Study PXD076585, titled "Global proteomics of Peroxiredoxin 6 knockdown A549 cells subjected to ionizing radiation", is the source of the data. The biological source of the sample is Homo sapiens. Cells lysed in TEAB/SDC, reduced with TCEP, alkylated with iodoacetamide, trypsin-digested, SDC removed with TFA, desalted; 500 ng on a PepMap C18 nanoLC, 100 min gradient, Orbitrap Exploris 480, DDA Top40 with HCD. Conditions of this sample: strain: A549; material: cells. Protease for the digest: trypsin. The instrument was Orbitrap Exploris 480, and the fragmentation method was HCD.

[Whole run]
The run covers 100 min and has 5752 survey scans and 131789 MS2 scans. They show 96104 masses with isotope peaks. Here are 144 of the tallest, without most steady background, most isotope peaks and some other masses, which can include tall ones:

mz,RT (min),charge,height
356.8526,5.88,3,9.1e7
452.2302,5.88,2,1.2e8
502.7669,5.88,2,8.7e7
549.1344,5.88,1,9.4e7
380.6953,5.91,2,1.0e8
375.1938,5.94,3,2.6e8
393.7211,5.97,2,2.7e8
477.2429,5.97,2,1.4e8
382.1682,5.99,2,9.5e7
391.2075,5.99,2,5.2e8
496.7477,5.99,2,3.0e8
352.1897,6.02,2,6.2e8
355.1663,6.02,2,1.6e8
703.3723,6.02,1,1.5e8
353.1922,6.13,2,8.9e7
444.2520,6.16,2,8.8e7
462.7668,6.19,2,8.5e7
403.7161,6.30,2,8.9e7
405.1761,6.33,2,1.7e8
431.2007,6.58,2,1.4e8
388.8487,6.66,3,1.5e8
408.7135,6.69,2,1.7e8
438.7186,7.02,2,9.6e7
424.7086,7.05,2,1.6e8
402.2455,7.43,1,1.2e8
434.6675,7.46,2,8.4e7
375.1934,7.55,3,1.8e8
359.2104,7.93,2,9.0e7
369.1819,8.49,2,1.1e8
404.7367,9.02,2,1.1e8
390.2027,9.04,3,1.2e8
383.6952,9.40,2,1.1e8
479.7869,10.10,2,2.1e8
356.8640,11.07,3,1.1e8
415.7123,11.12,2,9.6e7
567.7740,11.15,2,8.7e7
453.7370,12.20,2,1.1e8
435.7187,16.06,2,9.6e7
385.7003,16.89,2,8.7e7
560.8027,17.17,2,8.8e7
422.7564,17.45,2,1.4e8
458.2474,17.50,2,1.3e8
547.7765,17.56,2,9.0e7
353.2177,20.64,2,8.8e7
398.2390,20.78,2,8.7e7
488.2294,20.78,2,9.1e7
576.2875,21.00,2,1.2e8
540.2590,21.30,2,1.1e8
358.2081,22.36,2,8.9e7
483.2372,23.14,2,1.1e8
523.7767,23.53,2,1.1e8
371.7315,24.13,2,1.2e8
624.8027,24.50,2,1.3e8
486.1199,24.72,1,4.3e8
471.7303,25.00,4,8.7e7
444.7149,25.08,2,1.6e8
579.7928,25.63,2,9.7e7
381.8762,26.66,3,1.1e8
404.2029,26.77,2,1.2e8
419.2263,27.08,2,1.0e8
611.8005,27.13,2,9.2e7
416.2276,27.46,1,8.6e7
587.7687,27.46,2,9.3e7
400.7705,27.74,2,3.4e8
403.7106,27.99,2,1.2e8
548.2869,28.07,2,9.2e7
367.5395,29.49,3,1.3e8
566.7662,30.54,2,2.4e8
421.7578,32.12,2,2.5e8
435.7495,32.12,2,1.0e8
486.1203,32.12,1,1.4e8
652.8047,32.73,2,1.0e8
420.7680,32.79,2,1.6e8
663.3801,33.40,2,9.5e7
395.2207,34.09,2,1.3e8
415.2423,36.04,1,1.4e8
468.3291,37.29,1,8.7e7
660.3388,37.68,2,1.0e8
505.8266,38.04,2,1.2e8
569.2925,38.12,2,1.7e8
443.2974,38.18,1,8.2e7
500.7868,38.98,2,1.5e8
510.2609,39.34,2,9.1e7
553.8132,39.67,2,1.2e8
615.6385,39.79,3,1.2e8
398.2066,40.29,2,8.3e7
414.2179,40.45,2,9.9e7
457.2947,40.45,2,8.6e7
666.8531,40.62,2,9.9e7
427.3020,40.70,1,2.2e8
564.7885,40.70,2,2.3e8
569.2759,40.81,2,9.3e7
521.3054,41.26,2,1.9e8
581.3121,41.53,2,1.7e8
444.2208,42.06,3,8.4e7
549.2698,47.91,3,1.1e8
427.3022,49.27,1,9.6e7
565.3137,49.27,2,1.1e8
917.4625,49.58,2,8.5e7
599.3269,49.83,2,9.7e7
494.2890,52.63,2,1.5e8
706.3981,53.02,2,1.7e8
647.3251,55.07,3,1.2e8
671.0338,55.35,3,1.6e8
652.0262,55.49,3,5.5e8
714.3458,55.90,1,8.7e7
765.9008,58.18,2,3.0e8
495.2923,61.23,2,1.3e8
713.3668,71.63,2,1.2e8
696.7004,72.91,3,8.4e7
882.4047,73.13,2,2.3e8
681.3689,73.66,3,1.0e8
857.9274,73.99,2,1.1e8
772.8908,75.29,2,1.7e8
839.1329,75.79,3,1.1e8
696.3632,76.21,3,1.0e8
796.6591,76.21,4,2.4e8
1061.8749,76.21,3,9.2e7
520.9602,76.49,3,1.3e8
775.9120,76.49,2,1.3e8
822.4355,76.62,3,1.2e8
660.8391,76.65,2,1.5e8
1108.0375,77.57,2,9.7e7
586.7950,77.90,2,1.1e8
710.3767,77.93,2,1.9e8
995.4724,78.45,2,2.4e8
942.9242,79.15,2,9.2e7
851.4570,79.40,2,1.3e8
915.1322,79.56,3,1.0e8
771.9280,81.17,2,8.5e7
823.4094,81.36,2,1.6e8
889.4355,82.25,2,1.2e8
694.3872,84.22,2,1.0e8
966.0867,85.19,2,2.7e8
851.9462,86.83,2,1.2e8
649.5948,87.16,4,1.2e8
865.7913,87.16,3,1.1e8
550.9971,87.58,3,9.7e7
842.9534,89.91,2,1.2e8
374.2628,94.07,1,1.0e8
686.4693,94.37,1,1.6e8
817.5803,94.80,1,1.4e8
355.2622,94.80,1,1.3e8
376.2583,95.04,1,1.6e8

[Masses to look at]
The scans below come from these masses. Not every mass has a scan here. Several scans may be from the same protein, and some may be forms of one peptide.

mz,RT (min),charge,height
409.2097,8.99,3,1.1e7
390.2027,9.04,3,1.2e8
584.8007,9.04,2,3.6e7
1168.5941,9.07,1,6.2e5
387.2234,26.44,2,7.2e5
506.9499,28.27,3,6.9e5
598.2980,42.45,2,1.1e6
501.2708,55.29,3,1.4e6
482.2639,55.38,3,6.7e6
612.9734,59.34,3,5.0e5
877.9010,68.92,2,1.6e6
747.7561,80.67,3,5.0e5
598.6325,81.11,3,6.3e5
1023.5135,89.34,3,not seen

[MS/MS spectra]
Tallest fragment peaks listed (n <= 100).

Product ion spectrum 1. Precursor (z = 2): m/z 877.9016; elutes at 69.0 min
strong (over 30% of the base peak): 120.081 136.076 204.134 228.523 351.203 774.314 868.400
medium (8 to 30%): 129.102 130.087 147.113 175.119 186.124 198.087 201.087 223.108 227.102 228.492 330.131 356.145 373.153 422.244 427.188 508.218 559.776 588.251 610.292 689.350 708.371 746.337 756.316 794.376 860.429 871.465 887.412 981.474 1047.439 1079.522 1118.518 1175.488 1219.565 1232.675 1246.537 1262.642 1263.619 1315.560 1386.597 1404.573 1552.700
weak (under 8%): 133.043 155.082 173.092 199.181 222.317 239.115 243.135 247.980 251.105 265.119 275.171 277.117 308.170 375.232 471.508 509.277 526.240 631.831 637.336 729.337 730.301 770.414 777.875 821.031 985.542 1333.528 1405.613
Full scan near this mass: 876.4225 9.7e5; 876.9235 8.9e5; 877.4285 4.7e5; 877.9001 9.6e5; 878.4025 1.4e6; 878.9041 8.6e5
Peptide: (-17.03)-QFNYTHIC(+57.02)AGASAFGK
Match confidence: secure, 99%
Protein: Electron transfer flavoprotein subunit alpha, mitochondrial (ETFA, P13804)
Interpreted peaks: 147.113 (y(1)), 204.134 (y(2)), 351.203 (y(3)), 422.244 (y(4)), 509.277 (y(5)), 637.336 (y(7)), 708.371 (y(8)), 868.400 (y(9)), 981.474 (y(10)), 559.776 (y(11)²⁺), 1219.565 (y(12)), 610.292 (y(12)²⁺), 373.153 (b(3)), 774.314 (b(6)), 887.412 (b(7)), 1047.439 (b(8)), 1175.488 (b(10)), 588.251 (b(10)²⁺), 1246.537 (b(11)), 1404.573 (b(13)), 129.102 (y(1)-H2O), 130.087 (y(1)-NH3), 186.124 (y(2)-H2O), 756.316 (b(6)-H2O), 1315.560 (b(12)-H2O), 1386.597 (b(13)-H2O), 239.115 (TH internal), 265.119 (YT internal), 120.081 (immonium F), 133.043 (immonium C(cam)), 136.076 (immonium Y)

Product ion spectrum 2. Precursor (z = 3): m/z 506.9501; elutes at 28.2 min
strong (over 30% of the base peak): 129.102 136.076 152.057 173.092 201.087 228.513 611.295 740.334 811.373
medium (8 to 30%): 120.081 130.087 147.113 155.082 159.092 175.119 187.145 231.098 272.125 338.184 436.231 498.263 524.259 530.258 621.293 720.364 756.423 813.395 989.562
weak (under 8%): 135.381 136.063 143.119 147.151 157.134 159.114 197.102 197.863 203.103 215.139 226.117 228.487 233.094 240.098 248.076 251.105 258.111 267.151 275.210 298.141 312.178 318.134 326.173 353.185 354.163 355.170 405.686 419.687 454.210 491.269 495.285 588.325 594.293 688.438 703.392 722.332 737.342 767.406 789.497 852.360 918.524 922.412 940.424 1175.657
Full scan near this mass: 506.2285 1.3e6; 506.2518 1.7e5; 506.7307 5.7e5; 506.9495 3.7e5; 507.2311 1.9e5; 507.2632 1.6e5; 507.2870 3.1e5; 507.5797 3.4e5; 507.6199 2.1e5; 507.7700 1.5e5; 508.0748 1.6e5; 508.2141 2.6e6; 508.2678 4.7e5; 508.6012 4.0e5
Peptide: ITESVAETAQTIKK
Match confidence: probable, 90%
Protein: Synapse-associated protein 1 (SYAP1, Q96A49)
Interpreted peaks: 147.113 (y(1)), 275.210 (y(2)), 688.438 (y(6)), 789.497 (y(7)), 918.524 (y(8)), 989.562 (y(9)), 495.285 (y(9)²⁺), 1175.657 (y(11)), 588.325 (y(11)²⁺), 703.392 (y(13)²⁺), 215.139 (b(2)), 129.102 (y(1)-H2O), 130.087 (y(1)-NH3), 326.173 (b(3)-H2O), 813.395 (b(8)-H2O), 187.145 (a(2))

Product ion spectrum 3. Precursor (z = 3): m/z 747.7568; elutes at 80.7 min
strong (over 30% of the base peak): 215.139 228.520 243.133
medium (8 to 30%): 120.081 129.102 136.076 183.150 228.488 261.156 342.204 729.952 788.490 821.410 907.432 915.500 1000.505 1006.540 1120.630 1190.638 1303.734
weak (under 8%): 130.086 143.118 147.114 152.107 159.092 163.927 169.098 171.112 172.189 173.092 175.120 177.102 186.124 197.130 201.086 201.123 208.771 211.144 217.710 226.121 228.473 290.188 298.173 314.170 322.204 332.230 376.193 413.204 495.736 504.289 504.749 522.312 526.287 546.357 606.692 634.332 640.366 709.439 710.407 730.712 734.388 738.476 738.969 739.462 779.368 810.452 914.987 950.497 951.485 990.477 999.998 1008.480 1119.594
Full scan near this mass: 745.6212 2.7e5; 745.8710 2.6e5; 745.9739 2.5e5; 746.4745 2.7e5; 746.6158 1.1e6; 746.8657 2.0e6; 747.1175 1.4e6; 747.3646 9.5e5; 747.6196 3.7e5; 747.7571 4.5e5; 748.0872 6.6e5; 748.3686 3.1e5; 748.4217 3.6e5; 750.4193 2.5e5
Peptide: LEVAPISDIIAIK(+57.02)SPDTFVR
Match confidence: probable, 90%
Protein: Electron transfer flavoprotein subunit alpha, mitochondrial (ETFA, P13804)
Interpreted peaks: 175.120 (y(1)), 522.312 (y(4)), 734.388 (y(6)), 821.410 (y(7)), 1006.540 (y(8)), 1119.594 (y(9)), 1190.638 (y(10)), 1303.734 (y(11)), 243.133 (b(2)), 342.204 (b(3)), 710.407 (b(7)), 504.289 (y(4)-H2O), 215.139 (a(2)), 413.204 (PISD internal), 526.287 (PISDI internal), 120.081 (immonium F)

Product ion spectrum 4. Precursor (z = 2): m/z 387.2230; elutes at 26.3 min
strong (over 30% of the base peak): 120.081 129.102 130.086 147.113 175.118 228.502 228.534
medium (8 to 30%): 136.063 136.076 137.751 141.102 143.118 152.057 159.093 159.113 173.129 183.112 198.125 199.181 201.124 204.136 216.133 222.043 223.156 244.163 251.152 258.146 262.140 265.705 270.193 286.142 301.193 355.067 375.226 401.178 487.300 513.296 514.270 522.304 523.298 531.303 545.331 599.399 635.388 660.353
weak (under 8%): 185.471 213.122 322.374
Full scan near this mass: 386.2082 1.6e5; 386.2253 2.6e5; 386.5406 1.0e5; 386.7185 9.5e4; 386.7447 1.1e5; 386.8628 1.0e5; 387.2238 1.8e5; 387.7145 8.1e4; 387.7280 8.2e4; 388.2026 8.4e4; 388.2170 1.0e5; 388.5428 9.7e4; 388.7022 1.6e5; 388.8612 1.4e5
Peptide: IDGIIDK
Match confidence: secure, 98%
Protein: Synapse-associated protein 1 (SYAP1, Q96A49) (or a close relative)
Interpreted peaks: 147.113 (y(1)), 262.140 (y(2)), 375.226 (y(3)), 545.331 (y(5)), 660.353 (y(6)), 286.142 (b(3)), 129.102 (y(1)-H2O), 130.086 (y(1)-NH3), 201.124 (a(2)), 258.146 (a(3))

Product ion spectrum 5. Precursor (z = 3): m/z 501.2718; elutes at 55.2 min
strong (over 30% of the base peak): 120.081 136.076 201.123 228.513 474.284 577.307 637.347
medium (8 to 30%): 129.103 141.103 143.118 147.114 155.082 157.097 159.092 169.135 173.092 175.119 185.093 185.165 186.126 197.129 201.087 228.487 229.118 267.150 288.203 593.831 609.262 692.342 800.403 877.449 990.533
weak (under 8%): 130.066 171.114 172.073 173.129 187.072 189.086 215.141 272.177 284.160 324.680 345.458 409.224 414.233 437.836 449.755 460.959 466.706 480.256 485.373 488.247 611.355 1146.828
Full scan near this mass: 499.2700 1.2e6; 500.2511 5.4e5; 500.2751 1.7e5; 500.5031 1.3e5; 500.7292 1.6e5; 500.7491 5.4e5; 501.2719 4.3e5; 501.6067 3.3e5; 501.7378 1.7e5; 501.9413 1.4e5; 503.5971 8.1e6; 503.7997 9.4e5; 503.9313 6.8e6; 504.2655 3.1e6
Peptide: DISPVLK(+57.02)DPASFR
Match confidence: favoured, 70%
Protein: Adenine phosphoribosyltransferase (APRT, P07741), if the peptide is right
Interpreted peaks: 175.119 (y(1)), 409.224 (y(3)), 480.256 (y(4)), 577.307 (y(5)), 692.342 (y(6)), 877.449 (y(7)), 990.533 (y(8)), 593.831 (y(10)²⁺), 637.347 (y(11)²⁺), 229.118 (b(2)), 201.123 (a(2)), 284.160 (SPV internal), 414.233 (LK(+57.02)D internal), 120.081 (immonium F)

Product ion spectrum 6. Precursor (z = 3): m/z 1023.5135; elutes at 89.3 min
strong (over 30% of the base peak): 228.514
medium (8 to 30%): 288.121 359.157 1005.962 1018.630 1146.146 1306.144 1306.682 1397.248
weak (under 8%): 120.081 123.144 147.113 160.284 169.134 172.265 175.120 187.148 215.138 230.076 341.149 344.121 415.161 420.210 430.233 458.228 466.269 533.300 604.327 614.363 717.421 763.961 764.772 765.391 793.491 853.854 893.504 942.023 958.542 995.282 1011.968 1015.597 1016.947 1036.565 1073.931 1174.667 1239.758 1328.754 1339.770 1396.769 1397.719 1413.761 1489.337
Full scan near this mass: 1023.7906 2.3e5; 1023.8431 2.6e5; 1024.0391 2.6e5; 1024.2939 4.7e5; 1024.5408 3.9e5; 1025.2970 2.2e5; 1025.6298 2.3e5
Peptide: SEAAVPPWVDTNDEETIQQQILALSADK
Match confidence: probable, 90%
Protein: Synapse-associated protein 1 (SYAP1, Q96A49)
Interpreted peaks: 147.113 (y(1)), 420.210 (y(4)), 533.300 (y(5)), 604.327 (y(6)), 717.421 (y(7)), 958.542 (y(9)), 1306.144 (y(23)²⁺), 288.121 (b(3)), 359.157 (b(4)), 458.228 (b(5)), 341.149 (b(4)-H2O), 430.233 (a(5))

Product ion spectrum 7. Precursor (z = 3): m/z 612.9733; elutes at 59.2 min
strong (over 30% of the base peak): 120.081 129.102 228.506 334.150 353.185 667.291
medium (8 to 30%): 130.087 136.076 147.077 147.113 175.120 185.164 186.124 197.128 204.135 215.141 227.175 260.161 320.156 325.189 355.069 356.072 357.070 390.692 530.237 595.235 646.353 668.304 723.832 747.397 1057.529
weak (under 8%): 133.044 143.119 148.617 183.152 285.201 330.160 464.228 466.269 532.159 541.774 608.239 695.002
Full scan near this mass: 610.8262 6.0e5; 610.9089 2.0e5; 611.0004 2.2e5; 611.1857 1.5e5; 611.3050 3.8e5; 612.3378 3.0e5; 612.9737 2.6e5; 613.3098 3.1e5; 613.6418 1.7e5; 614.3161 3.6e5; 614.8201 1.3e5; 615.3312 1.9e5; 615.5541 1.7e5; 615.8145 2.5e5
Peptide: (-17.03)-QRFDHIFYTGNTAVGK
Match confidence: secure, 99%
Protein: Aldehyde dehydrogenase family 3 member A2 (ALDH3A2, P51648)
Interpreted peaks: 147.113 (y(1)), 204.135 (y(2)), 646.353 (y(7)), 747.397 (y(8)), 1057.529 (y(10)), 530.237 (b(4)), 667.291 (b(5)), 334.150 (b(5)²⁺), 390.692 (b(6)²⁺), 464.228 (b(7)²⁺), 129.102 (y(1)-H2O), 130.087 (y(1)-NH3), 186.124 (y(2)-H2O), 723.832 (b(12)-NH3²⁺), 120.081 (immonium F), 136.076 (immonium Y)

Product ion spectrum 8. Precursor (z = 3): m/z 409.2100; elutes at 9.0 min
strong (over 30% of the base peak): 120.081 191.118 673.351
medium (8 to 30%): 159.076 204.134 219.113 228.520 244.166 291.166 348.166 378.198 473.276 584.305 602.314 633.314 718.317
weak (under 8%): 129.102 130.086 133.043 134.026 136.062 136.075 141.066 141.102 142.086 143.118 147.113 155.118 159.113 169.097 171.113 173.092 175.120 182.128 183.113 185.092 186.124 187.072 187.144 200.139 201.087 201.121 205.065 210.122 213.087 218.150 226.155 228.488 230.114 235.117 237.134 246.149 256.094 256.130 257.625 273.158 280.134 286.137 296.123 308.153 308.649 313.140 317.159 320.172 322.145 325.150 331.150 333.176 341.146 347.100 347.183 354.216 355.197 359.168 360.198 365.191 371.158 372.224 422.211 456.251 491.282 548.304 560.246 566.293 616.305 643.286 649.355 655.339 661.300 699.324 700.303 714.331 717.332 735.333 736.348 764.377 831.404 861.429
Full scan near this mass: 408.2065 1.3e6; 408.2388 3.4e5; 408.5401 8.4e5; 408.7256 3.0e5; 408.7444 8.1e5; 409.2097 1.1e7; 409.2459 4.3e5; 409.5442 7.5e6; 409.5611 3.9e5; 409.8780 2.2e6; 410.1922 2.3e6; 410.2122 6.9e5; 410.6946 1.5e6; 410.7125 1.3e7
Peptide: none found

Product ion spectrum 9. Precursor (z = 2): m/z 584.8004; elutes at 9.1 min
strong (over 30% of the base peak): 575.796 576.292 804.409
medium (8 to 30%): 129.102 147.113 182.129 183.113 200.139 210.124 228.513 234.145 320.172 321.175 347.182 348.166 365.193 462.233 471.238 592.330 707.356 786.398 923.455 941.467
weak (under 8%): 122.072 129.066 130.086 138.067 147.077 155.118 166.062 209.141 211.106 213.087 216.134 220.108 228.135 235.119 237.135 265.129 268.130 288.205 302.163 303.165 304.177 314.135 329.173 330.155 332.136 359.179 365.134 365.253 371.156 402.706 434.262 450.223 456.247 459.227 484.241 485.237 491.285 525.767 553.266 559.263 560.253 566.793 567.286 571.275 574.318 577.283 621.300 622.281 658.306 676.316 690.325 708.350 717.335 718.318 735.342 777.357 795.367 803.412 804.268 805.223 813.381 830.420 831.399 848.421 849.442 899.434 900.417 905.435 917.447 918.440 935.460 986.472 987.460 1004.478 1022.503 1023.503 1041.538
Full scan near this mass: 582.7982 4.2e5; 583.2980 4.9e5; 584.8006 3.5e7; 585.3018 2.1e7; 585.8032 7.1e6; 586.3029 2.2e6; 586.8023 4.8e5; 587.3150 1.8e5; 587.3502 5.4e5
Peptide: QVHPDTGISSK
Match confidence: secure, 99%
Protein: Histone H2B type 1-L (H2BC13, Q99880) (or a close relative)
Interpreted peaks: 147.113 (y(1)), 234.145 (y(2)), 321.175 (y(3)), 434.262 (y(4)), 491.285 (y(5)), 592.330 (y(6)), 707.356 (y(7)), 804.409 (y(8)), 402.706 (y(8)²⁺), 941.467 (y(9)), 471.238 (y(9)²⁺), 228.135 (b(2)), 365.193 (b(3)), 735.342 (b(7)), 848.421 (b(8)), 935.460 (b(9)), 1022.503 (b(10)), 129.102 (y(1)-H2O), 130.086 (y(1)-NH3), 216.134 (y(2)-H2O), 303.165 (y(3)-H2O), 237.135 (y(5)-H2O²⁺), 574.318 (y(6)-H2O), 690.325 (y(7)-NH3), 786.398 (y(8)-H2O), 923.455 (y(9)-H2O), 462.233 (y(9)-H2O²⁺), 1023.503 (y(10)-NH3), 210.124 (b(2)-H2O), 211.106 (b(2)-NH3), 347.182 (b(3)-H2O), 348.166 (b(3)-NH3), 559.263 (b(5)-H2O), 560.253 (b(5)-NH3), 717.335 (b(7)-H2O), 718.318 (b(7)-NH3), 830.420 (b(8)-H2O), 831.399 (b(8)-NH3), 917.447 (b(9)-H2O), 918.440 (b(9)-NH3), 459.227 (b(9)-H2O²⁺), 1004.478 (b(10)-H2O), 200.139 (a(2)), 575.796 (prec-H2O²⁺), 576.292 (prec-NH3²⁺), 213.087 (PD internal), 235.119 (HP internal), 314.135 (PDT internal), 371.156 (PDTG internal), 484.241 (PDTGI internal), 571.275 (PDTGIS internal)

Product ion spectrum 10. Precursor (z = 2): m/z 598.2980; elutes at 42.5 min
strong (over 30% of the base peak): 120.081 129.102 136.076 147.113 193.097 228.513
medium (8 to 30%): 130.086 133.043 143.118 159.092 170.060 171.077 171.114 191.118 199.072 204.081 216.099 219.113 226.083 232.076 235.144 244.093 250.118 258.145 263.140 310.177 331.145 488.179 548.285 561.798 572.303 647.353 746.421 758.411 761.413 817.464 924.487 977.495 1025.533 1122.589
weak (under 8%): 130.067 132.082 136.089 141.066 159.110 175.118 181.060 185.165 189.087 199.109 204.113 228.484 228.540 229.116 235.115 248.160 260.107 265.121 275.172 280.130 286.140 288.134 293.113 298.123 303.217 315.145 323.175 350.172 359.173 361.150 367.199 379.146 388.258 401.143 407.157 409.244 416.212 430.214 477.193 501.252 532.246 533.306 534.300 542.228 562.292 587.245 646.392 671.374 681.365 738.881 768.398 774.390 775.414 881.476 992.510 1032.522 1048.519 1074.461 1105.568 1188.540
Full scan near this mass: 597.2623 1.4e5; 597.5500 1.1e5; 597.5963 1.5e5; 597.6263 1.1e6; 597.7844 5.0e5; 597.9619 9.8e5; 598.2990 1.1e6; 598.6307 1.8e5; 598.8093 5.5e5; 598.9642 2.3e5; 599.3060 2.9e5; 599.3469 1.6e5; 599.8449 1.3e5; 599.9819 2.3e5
Peptide: FAC(+57.02)AVVC(+57.02)IQK
Match confidence: secure, 99%
Protein: ATP-binding cassette sub-family E member 1 (ABCE1, P61221)
Interpreted peaks: 147.113 (y(1)), 275.172 (y(2)), 388.258 (y(3)), 548.285 (y(4)), 647.353 (y(5)), 746.421 (y(6)), 817.464 (y(7)), 977.495 (y(8)), 1048.519 (y(9)), 219.113 (b(2)), 379.146 (b(3)), 129.102 (y(1)-H2O), 130.086 (y(1)-NH3), 258.145 (y(2)-NH3), 191.118 (a(2)), 331.145 (C(+57.02)AV internal), 359.173 (VVC(+57.02) internal), 430.214 (C(+57.02)AVV internal), 501.252 (VC(+57.02)IQ internal), 120.081 (immonium F), 133.043 (immonium C(cam))
Another precursor seems to contribute: VYENYPTYDLTERK [z=3] - 263.140 (b(2)), 533.306 (y(4)), 646.392 (y(5)), 761.413 (y(6)), 1025.533 (y(8))

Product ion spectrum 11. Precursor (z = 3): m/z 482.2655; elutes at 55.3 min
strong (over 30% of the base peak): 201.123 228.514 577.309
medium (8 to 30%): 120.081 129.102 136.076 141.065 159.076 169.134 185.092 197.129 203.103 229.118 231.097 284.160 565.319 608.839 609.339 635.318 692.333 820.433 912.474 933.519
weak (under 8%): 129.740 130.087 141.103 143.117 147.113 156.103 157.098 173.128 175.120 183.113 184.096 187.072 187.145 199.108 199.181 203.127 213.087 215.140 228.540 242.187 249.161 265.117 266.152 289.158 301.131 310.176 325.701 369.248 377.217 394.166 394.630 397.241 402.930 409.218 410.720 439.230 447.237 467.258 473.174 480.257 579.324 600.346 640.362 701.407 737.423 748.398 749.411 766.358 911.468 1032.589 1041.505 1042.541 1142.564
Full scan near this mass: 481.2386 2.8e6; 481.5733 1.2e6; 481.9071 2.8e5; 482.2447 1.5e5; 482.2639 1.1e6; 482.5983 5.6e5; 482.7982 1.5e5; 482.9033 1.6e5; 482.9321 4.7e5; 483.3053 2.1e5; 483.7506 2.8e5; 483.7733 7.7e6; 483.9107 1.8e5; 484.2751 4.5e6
Peptide: DISPVLKDPASFR
Match confidence: secure, 99%
Protein: Adenine phosphoribosyltransferase (APRT, P07741)
Interpreted peaks: 175.120 (y(1)), 409.218 (y(3)), 480.257 (y(4)), 577.309 (y(5)), 289.158 (y(5)²⁺), 692.333 (y(6)), 820.433 (y(7)), 410.720 (y(7)²⁺), 933.519 (y(8)), 467.258 (y(8)²⁺), 1032.589 (y(9)), 565.319 (y(10)²⁺), 377.217 (y(10)³⁺), 608.839 (y(11)²⁺), 229.118 (b(2)), 201.123 (a(2)), 141.065 (AS-H2O internal), 157.098 (SP-CO internal), 159.076 (AS internal), 169.134 (PV-CO internal), 185.092 (SP internal), 197.129 (PV internal), 213.087 (DP internal), 242.187 (LK internal), 266.152 (SPV-H2O internal), 284.160 (SPV internal), 397.241 (ISPV internal), 120.081 (immonium F), 609.339 (y(11)²⁺ M+1)

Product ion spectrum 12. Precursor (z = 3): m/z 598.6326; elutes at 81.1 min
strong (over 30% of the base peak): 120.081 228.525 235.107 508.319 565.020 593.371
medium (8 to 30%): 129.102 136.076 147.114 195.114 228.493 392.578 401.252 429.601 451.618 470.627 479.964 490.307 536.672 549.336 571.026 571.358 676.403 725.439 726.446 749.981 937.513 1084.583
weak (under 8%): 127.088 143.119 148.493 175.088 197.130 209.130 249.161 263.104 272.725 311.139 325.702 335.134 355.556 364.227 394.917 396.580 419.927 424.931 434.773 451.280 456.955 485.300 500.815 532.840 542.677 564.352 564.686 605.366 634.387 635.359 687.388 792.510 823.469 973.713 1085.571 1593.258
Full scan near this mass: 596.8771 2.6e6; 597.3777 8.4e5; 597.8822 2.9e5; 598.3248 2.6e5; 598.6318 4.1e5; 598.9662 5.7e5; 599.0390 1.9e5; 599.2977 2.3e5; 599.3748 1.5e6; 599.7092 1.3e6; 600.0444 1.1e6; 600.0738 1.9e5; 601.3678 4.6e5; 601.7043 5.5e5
Peptide: DFGNYLFNFASAATKK
Match confidence: probable, 90%
Protein: Synapse-associated protein 1 (SYAP1, Q96A49)
Interpreted peaks: 147.114 (y(1)), 605.366 (y(6)), 676.403 (y(7)), 823.469 (y(8)), 937.513 (y(9)), 1084.583 (y(10)), 263.104 (b(2)), 129.102 (y(1)-H2O), 235.107 (a(2)), 335.134 (GNY internal), 120.081 (immonium F), 136.076 (immonium Y)

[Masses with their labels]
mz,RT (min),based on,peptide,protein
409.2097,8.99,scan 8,unassigned,-
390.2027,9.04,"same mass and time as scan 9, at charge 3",QVHPDTGISSK,H2BC13 (or a close relative)
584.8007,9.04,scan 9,QVHPDTGISSK,H2BC13 (or a close relative)
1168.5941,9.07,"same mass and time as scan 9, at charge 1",QVHPDTGISSK,H2BC13 (or a close relative)
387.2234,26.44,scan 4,IDGIIDK,SYAP1 (or a close relative)
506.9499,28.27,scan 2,ITESVAETAQTIKK,SYAP1
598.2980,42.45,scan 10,FAC(+57.02)AVVC(+57.02)IQK,ABCE1
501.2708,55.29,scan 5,DISPVLK(+57.02)DPASFR (uncertain),"APRT, if the peptide is right"
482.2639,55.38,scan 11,DISPVLKDPASFR,APRT
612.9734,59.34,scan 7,(-17.03)-QRFDHIFYTGNTAVGK,ALDH3A2
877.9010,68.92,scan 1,(-17.03)-QFNYTHIC(+57.02)AGASAFGK,ETFA
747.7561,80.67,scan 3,LEVAPISDIIAIK(+57.02)SPDTFVR,ETFA
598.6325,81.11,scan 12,DFGNYLFNFASAATKK,SYAP1
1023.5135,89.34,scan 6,SEAAVPPWVDTNDEETIQQQILALSADK,SYAP1

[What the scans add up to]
- Scans 1 and 3: 2 peptides of Electron transfer flavoprotein subunit alpha, mitochondrial (ETFA, P13804). These scans cover residues 102-117 and 127-146 of its 333 residues.
- Scans 2, 4, 6 and 12: 4 peptides of Synapse-associated protein 1 (SYAP1, Q96A49). These scans cover residues 56-85, 92-98 and 120-147 of its 352 residues. 1 of the peptides could also come from a close relative.